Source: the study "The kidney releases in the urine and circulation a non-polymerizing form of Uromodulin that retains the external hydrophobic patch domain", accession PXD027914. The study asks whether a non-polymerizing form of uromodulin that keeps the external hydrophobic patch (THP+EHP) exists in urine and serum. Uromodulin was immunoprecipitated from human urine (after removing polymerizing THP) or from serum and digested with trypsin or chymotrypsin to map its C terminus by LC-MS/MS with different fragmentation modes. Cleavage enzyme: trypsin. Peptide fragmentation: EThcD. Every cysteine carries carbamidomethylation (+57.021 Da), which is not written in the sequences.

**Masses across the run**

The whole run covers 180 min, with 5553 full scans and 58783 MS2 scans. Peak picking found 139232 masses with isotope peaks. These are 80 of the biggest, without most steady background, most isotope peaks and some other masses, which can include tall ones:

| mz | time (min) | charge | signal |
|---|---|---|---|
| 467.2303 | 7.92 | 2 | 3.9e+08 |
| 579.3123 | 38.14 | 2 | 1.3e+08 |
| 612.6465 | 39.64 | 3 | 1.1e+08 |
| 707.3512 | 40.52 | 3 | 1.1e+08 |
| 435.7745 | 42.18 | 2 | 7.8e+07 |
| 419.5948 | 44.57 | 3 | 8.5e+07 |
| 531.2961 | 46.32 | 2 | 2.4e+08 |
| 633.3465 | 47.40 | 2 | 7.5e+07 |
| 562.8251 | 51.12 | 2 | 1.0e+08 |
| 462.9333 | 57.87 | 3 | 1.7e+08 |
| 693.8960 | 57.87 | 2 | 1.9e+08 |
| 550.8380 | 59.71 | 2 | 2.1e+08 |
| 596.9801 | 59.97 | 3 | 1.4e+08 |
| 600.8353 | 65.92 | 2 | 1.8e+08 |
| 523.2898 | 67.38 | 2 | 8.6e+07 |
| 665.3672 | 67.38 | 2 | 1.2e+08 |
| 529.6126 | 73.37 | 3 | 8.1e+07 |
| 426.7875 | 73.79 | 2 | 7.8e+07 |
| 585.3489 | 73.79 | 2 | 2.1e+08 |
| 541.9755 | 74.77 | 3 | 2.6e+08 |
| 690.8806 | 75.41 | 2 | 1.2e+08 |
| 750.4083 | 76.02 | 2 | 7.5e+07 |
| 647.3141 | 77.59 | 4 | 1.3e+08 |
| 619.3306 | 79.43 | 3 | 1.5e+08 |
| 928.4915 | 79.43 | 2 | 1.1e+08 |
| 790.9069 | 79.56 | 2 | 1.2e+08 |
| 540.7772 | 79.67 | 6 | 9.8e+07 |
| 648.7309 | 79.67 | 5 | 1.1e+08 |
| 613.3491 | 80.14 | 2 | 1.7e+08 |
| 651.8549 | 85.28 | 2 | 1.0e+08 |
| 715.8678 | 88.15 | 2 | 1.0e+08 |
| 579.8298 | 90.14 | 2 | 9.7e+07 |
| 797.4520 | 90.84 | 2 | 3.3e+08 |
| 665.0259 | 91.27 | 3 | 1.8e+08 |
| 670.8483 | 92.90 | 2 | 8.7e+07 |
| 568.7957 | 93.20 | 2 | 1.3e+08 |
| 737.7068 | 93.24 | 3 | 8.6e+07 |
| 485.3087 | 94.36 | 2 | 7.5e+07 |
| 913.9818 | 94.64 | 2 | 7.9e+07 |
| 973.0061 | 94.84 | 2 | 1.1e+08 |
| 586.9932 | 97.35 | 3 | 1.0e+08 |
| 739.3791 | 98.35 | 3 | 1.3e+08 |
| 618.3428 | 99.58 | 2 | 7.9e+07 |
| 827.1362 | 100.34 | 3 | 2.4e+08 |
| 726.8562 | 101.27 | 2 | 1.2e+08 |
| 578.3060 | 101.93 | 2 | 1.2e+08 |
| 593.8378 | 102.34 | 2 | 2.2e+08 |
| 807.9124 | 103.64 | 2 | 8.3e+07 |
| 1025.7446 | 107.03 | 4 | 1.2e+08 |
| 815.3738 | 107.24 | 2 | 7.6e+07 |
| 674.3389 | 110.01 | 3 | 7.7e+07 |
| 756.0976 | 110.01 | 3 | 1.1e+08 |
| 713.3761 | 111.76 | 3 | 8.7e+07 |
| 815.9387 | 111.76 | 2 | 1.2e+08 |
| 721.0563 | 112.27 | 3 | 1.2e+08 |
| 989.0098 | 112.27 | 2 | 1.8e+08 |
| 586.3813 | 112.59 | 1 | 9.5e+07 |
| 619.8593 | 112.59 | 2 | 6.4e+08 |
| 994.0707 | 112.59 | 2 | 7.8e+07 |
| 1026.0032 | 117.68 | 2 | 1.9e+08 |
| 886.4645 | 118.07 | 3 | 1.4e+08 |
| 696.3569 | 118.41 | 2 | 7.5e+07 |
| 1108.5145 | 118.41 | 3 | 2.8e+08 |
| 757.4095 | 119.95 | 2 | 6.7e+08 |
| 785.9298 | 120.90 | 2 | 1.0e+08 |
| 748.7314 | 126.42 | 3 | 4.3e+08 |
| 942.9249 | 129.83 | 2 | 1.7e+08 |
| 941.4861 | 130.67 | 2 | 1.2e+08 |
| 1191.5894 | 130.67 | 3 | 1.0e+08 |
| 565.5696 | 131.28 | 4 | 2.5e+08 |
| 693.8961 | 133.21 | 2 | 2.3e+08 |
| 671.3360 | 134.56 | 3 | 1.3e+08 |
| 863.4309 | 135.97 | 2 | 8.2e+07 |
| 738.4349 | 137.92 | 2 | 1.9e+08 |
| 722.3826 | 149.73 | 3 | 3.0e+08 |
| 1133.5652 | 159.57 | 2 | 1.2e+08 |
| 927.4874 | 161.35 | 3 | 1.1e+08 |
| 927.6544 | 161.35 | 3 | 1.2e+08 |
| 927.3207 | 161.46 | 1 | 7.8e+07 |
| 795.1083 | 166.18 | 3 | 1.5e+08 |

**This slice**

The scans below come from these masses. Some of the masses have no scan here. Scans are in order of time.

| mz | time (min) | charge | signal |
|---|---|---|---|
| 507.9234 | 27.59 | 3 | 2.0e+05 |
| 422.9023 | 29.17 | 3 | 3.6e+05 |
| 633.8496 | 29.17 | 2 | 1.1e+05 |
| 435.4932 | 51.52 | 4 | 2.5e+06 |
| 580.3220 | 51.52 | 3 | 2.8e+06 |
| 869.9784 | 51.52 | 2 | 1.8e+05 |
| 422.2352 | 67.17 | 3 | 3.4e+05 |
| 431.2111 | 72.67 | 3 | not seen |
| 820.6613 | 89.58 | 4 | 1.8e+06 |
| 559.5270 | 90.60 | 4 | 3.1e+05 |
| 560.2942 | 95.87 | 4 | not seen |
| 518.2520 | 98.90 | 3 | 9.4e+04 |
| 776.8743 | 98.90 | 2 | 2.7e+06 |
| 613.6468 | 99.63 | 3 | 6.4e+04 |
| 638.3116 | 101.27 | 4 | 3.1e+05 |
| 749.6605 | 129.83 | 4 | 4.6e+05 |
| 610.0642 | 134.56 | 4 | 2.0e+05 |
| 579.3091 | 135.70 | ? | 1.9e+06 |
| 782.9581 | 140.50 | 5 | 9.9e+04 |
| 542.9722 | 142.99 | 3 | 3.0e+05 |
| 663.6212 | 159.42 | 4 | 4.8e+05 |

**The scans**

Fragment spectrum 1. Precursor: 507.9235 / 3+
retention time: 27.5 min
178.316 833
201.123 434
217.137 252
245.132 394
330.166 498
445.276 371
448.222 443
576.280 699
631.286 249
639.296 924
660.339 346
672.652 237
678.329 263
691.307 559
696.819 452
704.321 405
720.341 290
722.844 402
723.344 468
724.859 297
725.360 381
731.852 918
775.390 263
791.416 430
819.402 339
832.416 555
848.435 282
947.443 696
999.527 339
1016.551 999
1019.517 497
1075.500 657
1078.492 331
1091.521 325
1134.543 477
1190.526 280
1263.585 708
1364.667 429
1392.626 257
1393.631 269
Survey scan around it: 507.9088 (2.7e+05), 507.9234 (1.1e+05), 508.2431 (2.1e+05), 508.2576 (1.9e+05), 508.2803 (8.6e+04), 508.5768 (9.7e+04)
Peak labels: 791.416: z6, 1078.492: z9, 660.339: z11^2+, 724.859: z12^2+, 445.276: c4, 1364.667: c12, 725.360: z12^2+ iso1
Peptide candidates:
1) GELKDGDEVFKER (0.90)

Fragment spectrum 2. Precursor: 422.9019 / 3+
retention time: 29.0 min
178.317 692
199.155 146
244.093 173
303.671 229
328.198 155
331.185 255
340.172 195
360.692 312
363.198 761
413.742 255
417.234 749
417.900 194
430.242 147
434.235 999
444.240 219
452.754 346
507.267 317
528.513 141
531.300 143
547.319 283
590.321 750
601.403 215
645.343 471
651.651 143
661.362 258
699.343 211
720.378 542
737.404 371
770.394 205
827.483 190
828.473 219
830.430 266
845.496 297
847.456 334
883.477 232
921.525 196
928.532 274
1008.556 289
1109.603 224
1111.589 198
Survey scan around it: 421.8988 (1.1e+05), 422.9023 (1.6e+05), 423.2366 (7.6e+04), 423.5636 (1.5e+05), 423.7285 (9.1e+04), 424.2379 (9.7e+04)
Peak labels: 363.198: y3, 434.235: y4, 547.319: y5, 661.362: y6, 331.185: y6^2+, 531.300: z5, 645.343: z6, 928.532: z9, 590.321: z12^2+, 507.267: b6, 303.671: b7^2+, 720.378: b8, 360.692: b8^2+, 417.234: b9^2+, 452.754: b10^2+, 340.172: c4, 737.404: c8, 921.525: c10, 1008.556: c11, 1109.603: c12, 444.240: b10-NH3^2+
Peptide candidates:
1) AHGGAIVNLASTR (0.99)

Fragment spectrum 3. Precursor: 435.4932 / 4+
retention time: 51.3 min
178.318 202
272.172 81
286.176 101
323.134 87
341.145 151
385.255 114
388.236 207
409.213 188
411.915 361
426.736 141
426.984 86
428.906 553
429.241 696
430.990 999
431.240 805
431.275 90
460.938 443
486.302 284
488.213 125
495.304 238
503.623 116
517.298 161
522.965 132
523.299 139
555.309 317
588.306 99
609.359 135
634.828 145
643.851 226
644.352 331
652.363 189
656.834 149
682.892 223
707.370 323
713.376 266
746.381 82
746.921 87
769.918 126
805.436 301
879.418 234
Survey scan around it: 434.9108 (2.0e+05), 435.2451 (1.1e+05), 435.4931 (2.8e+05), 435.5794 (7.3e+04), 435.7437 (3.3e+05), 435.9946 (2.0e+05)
Peak labels: 388.236: y11^3+, 411.915: y12^3+, 460.938: y13^3+, 503.623: y14^3+, 431.275: z8^2+, 517.298: z10^2+, 609.359: z12^2+, 682.892: z13^2+, 746.921: z14^2+, 707.370: c6, 879.418: c8, 588.306: c11^2+, 656.834: c12^2+, 713.376: c13^2+, 769.918: c14^2+, 805.436: c15^2+, 341.145: b3-H2O, 488.213: b4-H2O, 430.990: parent-H2O^4+, 431.240: parent-H2O^4+ iso1
Peptide candidates:
1) ETQFALDGKPAHIIAK (0.99)

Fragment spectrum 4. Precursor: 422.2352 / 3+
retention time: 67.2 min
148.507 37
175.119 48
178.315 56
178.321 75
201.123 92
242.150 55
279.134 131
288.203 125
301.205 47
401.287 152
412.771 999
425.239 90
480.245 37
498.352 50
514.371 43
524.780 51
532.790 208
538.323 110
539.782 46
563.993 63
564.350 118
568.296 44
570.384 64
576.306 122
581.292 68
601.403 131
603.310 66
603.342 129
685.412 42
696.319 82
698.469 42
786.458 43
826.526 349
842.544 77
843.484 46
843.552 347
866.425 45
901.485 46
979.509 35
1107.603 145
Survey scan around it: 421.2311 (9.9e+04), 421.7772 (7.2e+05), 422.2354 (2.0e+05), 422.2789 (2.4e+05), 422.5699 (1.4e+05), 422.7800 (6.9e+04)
Peak labels: 175.119: y1, 532.790: y9^2+, 576.306: y10^2+, 570.384: z5, 685.412: z6, 786.458: z7, 901.485: z8, 524.780: z9^2+, 568.296: z10^2+, 201.123: b2, 480.245: c4, 581.292: c5, 696.319: c6, 866.425: c8, 979.509: c9, 1107.603: c10, 288.203: z2+H, 401.287: z3+H
Peptide candidates:
1) LSFDTDAVLKR (0.99)

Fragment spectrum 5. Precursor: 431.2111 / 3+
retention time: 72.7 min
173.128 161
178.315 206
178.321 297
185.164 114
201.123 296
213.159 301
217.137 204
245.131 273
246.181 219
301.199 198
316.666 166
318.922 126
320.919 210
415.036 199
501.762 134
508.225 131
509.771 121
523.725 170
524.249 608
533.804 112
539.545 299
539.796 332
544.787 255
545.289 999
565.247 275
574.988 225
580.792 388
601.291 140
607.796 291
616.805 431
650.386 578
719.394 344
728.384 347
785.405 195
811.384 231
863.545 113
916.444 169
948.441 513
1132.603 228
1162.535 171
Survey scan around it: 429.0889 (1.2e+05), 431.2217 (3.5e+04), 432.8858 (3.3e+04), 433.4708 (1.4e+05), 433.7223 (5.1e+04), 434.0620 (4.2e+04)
Peak labels: 246.181: y2, 524.249: y9^2+, 580.792: y10^2+, 728.384: z6, 785.405: z7, 916.444: z8, 245.131: b2, 523.725: b9^2+, 508.225: c4, 565.247: c5, 811.384: c7, 948.441: c8, 1162.535: c10, 217.137: a2
Peptide candidates:
1) MLDMGFVHDVK (0.99)

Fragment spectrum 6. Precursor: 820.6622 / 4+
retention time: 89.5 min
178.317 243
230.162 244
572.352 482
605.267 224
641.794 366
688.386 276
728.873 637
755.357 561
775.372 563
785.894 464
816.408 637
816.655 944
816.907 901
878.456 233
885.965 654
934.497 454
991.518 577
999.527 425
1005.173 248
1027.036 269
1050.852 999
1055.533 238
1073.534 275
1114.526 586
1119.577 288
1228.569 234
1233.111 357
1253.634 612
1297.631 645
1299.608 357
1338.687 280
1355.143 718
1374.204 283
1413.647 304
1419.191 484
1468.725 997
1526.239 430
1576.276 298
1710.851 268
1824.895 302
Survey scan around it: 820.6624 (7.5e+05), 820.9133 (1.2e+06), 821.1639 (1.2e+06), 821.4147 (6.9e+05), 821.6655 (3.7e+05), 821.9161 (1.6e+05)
Peak labels: 885.965: y16^2+, 999.527: y18^2+, 230.162: z2, 572.352: z5, 728.873: z13^2+, 785.894: z14^2+, 934.497: z17^2+, 991.518: z18^2+, 1027.036: z19^2+, 1119.577: z21^2+, 1253.634: z24^2+, 1338.687: z26^2+, 1374.204: z27^2+, 1005.173: z29^3+, 641.794: b13^2+, 755.357: b15^2+, 605.267: c5, 775.372: c7, 1114.526: c11, 1228.569: c12, 1299.608: c13, 1413.647: c14, 1710.851: c17, 1824.895: c18, 1233.111: c24^2+, 1297.631: c25^2+, 1355.143: c26^2+, 1419.191: c27^2+, 1468.725: c28^2+, 1526.239: c29^2+, 1050.852: c30^3+, 688.386: z6+H
Peptide candidates:
1) SYEHALGNPGANANIIANNEIQVGEDKVDVK (0.99)

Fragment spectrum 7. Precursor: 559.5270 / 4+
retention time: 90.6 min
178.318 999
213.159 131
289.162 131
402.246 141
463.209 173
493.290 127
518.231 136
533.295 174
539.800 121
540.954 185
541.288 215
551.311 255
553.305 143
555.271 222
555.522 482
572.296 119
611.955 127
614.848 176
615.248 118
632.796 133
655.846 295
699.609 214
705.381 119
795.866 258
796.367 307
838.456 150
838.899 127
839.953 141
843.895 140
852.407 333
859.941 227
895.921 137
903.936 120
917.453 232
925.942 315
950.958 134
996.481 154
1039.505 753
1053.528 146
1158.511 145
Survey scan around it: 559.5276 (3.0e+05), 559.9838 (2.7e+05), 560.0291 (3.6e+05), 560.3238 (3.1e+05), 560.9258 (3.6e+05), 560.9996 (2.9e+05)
Peak labels: 289.162: y3, 402.246: y4, 655.846: y11^2+, 705.381: y12^2+, 540.954: y14^3+, 533.295: z5, 539.800: z9^2+, 859.941: z15^2+, 917.453: z16^2+, 615.248: b5, 463.209: b8^2+, 843.895: b14^2+, 611.955: b15^3+, 518.231: c4, 1158.511: c10, 795.866: c13^2+, 852.407: c14^2+, 925.942: c15^2+, 1039.505: c18^2+, 555.271: parent-NH3^4+, 541.288: y14^3+ iso1, 555.522: parent-NH3^4+ iso1, 796.367: c13^2+ iso1
Peptide candidates:
1) RNDDNPNVTDRFELFIGGR (0.99)

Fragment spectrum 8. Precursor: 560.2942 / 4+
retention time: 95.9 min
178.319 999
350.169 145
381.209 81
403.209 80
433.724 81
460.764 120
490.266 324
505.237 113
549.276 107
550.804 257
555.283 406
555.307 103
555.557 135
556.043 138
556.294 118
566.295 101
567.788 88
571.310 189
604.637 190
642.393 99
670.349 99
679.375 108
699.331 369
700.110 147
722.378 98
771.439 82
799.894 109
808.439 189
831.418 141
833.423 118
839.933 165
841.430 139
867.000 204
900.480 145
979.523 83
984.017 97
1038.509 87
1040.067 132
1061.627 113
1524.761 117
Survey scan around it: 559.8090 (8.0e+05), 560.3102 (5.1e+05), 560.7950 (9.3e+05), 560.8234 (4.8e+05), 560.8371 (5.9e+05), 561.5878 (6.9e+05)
Peak labels: 571.310: y10^2+, 381.209: y10^3+, 604.637: y16^3+, 670.349: z12^2+, 722.378: z19^3+, 549.276: b10^2+, 642.393: c6, 771.439: c7, 900.480: c8, 808.439: c15^2+, 984.017: c18^2+, 556.043: parent-NH3^4+, 556.294: parent-NH3^4+ iso1
Peptide candidates:
1) GKLQPTEEDVFAAVIDVHNR (0.90)

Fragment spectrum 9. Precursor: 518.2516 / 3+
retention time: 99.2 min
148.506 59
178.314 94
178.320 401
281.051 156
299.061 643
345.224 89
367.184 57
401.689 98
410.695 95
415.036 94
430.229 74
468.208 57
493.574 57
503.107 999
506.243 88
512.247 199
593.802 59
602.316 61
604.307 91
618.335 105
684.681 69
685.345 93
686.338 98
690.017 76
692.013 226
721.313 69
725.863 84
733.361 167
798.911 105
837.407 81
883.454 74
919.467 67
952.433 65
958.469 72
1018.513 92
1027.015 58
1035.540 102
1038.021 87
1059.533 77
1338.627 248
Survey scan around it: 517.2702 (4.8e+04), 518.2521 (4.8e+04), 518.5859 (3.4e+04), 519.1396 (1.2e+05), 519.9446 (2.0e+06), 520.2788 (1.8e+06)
Peak labels: 345.224: y3, 618.335: y5, 733.361: y6, 367.184: y6^2+, 602.316: z5, 1059.533: z10, 721.313: b7, 837.407: c8, 952.433: c9, 1338.627: c12, 512.247: parent-H2O^3+
Peptide candidates:
1) EQYGAATVDSWLRG (0.90)

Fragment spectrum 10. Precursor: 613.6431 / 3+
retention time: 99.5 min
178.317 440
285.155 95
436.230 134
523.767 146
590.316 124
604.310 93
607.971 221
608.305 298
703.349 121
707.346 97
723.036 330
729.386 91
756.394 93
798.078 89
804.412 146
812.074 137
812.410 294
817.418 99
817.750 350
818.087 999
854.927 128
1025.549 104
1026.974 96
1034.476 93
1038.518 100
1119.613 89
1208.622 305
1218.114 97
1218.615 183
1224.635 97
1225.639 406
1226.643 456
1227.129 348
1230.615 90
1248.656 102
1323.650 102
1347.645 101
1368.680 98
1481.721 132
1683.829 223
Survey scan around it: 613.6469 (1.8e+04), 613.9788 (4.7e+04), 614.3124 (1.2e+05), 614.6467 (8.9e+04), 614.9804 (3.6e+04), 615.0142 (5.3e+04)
Peak labels: 1481.721: c15, 607.971: parent-NH3^3+, 608.305: parent-NH3^3+ iso1
Peptide candidates:
1) (pyro)-QIAANSGDEPSVVVNEVK (0.60)

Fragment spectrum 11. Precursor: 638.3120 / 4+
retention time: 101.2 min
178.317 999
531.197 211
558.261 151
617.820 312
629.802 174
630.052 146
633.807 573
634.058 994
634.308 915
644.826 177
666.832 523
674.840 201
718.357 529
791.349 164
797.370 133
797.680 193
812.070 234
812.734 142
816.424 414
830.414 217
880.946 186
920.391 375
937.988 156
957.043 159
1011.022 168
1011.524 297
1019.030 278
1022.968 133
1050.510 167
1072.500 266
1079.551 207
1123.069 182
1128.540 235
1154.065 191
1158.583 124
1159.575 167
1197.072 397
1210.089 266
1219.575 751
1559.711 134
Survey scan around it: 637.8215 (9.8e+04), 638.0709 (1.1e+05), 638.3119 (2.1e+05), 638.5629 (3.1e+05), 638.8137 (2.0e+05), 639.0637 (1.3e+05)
Peak labels: 617.820: y10^2+, 674.840: y11^2+, 718.357: y12^2+, 1019.030: y17^2+, 666.832: z11^2+, 816.424: z14^2+, 880.946: z15^2+, 1011.022: z17^2+, 1079.551: z18^2+, 1123.069: z19^2+, 558.261: b9^2+, 531.197: c4, 791.349: c6, 920.391: c7, 1219.575: c10, 1559.711: c13, 1128.540: c19^2+, 1197.072: c20^2+, 633.807: parent-H2O^4+, 634.058: parent-NH3^4+, 634.308: parent-NH3^4+ iso1, 1011.524: z17^2+ iso1
Peptide candidates:
1) ECSHFIELVSNPEQMPQVLHR (0.99)

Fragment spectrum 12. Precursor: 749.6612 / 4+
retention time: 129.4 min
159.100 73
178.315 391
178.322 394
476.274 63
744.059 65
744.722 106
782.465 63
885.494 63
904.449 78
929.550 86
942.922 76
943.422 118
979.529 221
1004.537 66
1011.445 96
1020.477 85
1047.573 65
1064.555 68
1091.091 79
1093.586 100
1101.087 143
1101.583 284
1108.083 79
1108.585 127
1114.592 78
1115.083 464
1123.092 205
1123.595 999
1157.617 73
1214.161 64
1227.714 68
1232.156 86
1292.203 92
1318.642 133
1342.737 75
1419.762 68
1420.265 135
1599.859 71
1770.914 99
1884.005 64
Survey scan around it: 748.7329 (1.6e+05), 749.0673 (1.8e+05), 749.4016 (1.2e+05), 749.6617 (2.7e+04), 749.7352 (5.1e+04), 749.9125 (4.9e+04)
Peak labels: 159.100: z1, 782.465: z8, 1047.573: z11, 1108.083: c22^2+, 1157.617: c23^2+, 1214.161: c24^2+, 1292.203: c26^2+, 1342.737: c27^2+, 1419.762: c29^2+, 1108.585: c22^2+ iso1, 1420.265: c29^2+ iso1
Peptide candidates:
1) VLTLCGGVSLGPQIASLEHGAHVIVGTPGR (0.60)

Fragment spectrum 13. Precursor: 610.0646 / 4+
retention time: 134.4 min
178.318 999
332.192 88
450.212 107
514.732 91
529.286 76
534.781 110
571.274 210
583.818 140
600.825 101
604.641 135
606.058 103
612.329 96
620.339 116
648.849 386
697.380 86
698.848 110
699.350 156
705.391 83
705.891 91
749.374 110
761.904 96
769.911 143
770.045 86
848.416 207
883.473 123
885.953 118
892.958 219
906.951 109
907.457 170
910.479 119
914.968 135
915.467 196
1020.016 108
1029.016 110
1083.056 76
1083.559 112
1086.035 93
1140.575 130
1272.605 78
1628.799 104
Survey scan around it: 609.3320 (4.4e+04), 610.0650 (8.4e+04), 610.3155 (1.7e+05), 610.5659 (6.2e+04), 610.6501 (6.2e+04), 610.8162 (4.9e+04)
Peak labels: 620.339: y10^2+, 648.849: y11^2+, 705.391: y12^2+, 769.911: y13^2+, 883.473: y15^2+, 583.818: z9^2+, 612.329: z10^2+, 697.380: z12^2+, 761.904: z13^2+, 1029.016: z17^2+, 1086.035: z18^2+, 770.045: z19^3+, 450.212: b7^2+, 514.732: b8^2+, 571.274: b9^2+, 529.286: c4, 1272.605: c11, 848.416: c14^2+, 1083.056: c18^2+, 1140.575: c19^2+, 705.891: y12^2+ iso1, 1083.559: c18^2+ iso1
Peptide candidates:
1) IHNFCVQELGGFYLDIIKDR (0.99)

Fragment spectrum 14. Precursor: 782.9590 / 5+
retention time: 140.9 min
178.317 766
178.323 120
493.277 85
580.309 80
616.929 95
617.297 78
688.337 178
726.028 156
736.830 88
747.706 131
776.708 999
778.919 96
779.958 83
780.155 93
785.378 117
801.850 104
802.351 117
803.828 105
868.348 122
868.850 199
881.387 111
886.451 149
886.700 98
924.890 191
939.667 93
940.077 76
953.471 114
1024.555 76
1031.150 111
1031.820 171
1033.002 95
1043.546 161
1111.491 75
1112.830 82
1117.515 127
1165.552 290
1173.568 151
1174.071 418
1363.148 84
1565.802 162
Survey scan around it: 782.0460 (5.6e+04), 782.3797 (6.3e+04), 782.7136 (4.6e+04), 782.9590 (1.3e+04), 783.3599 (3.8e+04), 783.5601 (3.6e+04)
Peak labels: 803.828: y12^2+, 868.348: y13^2+, 924.890: y14^2+, 616.929: y14^3+, 617.297: b16^3+, 688.337: b19^3+, 726.028: b20^3+, 493.277: c4, 580.309: c5, 1031.150: c27^3+, 868.850: y13^2+ iso1
Peptide candidates:
1) KSPYSMDANLLHISYEGGVLEDTWTEHEEDMWK (0.65)

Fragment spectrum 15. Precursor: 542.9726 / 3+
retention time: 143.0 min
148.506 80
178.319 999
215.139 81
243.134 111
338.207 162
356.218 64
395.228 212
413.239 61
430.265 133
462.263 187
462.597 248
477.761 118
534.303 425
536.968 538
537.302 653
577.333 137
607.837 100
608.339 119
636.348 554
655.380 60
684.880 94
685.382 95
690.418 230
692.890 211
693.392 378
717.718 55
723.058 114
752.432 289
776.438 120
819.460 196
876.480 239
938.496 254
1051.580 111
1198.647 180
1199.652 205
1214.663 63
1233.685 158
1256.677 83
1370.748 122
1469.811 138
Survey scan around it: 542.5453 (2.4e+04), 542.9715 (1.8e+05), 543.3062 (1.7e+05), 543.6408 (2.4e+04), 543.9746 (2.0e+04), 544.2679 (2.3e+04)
Peak labels: 477.761: y8^2+, 534.303: y9^2+, 1214.663: y10, 607.837: y10^2+, 636.348: y11^2+, 692.890: y12^2+, 462.263: y12^3+, 395.228: z3, 752.432: z6, 938.496: z8, 1051.580: z9, 1198.647: z10, 684.880: z12^2+, 243.134: b2, 356.218: b3, 413.239: b4, 430.265: c4, 577.333: c5, 690.418: c6, 819.460: c7, 876.480: c8, 1233.685: c11, 1370.748: c12, 1469.811: c13, 1199.652: z10+H, 1256.677: z11+H, 338.207: b3-H2O, 655.380: b6-H2O, 215.139: a2, 536.968: parent-H2O^3+, 462.597: y12^3+ iso1, 537.302: parent-H2O^3+ iso1, 608.339: y10^2+ iso1, 685.382: z12^2+ iso1
Peptide candidates:
1) EILGFLEGFPLHVR (0.99)

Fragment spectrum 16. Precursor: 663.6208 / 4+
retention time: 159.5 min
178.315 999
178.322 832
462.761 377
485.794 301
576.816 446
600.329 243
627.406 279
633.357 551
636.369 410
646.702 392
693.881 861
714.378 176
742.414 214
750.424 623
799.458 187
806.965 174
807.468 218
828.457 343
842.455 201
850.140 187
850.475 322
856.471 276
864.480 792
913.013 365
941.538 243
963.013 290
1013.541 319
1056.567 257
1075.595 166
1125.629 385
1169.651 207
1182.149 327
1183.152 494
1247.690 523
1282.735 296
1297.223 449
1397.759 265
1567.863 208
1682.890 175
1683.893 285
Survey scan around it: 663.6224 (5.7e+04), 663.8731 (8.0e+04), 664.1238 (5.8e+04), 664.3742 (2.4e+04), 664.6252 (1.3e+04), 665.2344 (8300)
Peak labels: 636.369: y11^2+, 693.881: y12^2+, 750.424: y13^2+, 806.965: y14^2+, 864.480: y15^2+, 646.702: y17^3+, 627.406: z5, 485.794: z8^2+, 742.414: z13^2+, 856.471: z15^2+, 913.013: z16^2+, 1075.595: z19^2+, 1182.149: z21^2+, 850.140: z23^3+, 714.378: b7, 462.761: b9^2+, 576.816: b11^2+, 633.357: b12^2+, 828.457: c8, 941.538: c9, 1056.567: c10, 1169.651: c11, 1282.735: c12, 1397.759: c13, 1567.863: c15, 1682.890: c16, 963.013: c18^2+, 1013.541: c19^2+, 1247.690: c23^2+, 807.468: y14^2+ iso1, 850.475: z23^3+ iso1, 1683.893: c16 iso1
Peptide candidates:
1) SKGNVLDPLDIIDGIDLETLVQKR (0.99)

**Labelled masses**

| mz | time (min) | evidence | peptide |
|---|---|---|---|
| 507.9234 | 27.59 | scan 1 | GELKDGDEVFKER |
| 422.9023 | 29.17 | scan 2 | AHGGAIVNLASTR |
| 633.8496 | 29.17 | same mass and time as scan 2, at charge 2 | AHGGAIVNLASTR |
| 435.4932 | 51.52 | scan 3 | ETQFALDGKPAHIIAK |
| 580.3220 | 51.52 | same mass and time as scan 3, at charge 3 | ETQFALDGKPAHIIAK |
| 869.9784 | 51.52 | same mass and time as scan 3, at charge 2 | ETQFALDGKPAHIIAK |
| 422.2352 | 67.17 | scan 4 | LSFDTDAVLKR |
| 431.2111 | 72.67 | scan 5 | MLDMGFVHDVK |
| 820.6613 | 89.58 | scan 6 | SYEHALGNPGANANIIANNEIQVGEDKVDVK |
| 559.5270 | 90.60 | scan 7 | RNDDNPNVTDRFELFIGGR |
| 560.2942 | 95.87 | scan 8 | GKLQPTEEDVFAAVIDVHNR |
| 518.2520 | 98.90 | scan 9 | EQYGAATVDSWLRG |
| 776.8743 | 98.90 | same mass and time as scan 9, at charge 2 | EQYGAATVDSWLRG |
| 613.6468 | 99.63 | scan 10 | (pyro)-QIAANSGDEPSVVVNEVK (uncertain) |
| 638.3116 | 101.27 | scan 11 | ECSHFIELVSNPEQMPQVLHR |
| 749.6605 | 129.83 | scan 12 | VLTLCGGVSLGPQIASLEHGAHVIVGTPGR (uncertain) |
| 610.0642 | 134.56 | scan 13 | IHNFCVQELGGFYLDIIKDR |
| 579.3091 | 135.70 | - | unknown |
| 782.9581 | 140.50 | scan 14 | KSPYSMDANLLHISYEGGVLEDTWTEHEEDMWK (uncertain) |
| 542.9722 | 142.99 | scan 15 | EILGFLEGFPLHVR |
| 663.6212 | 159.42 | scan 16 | SKGNVLDPLDIIDGIDLETLVQKR |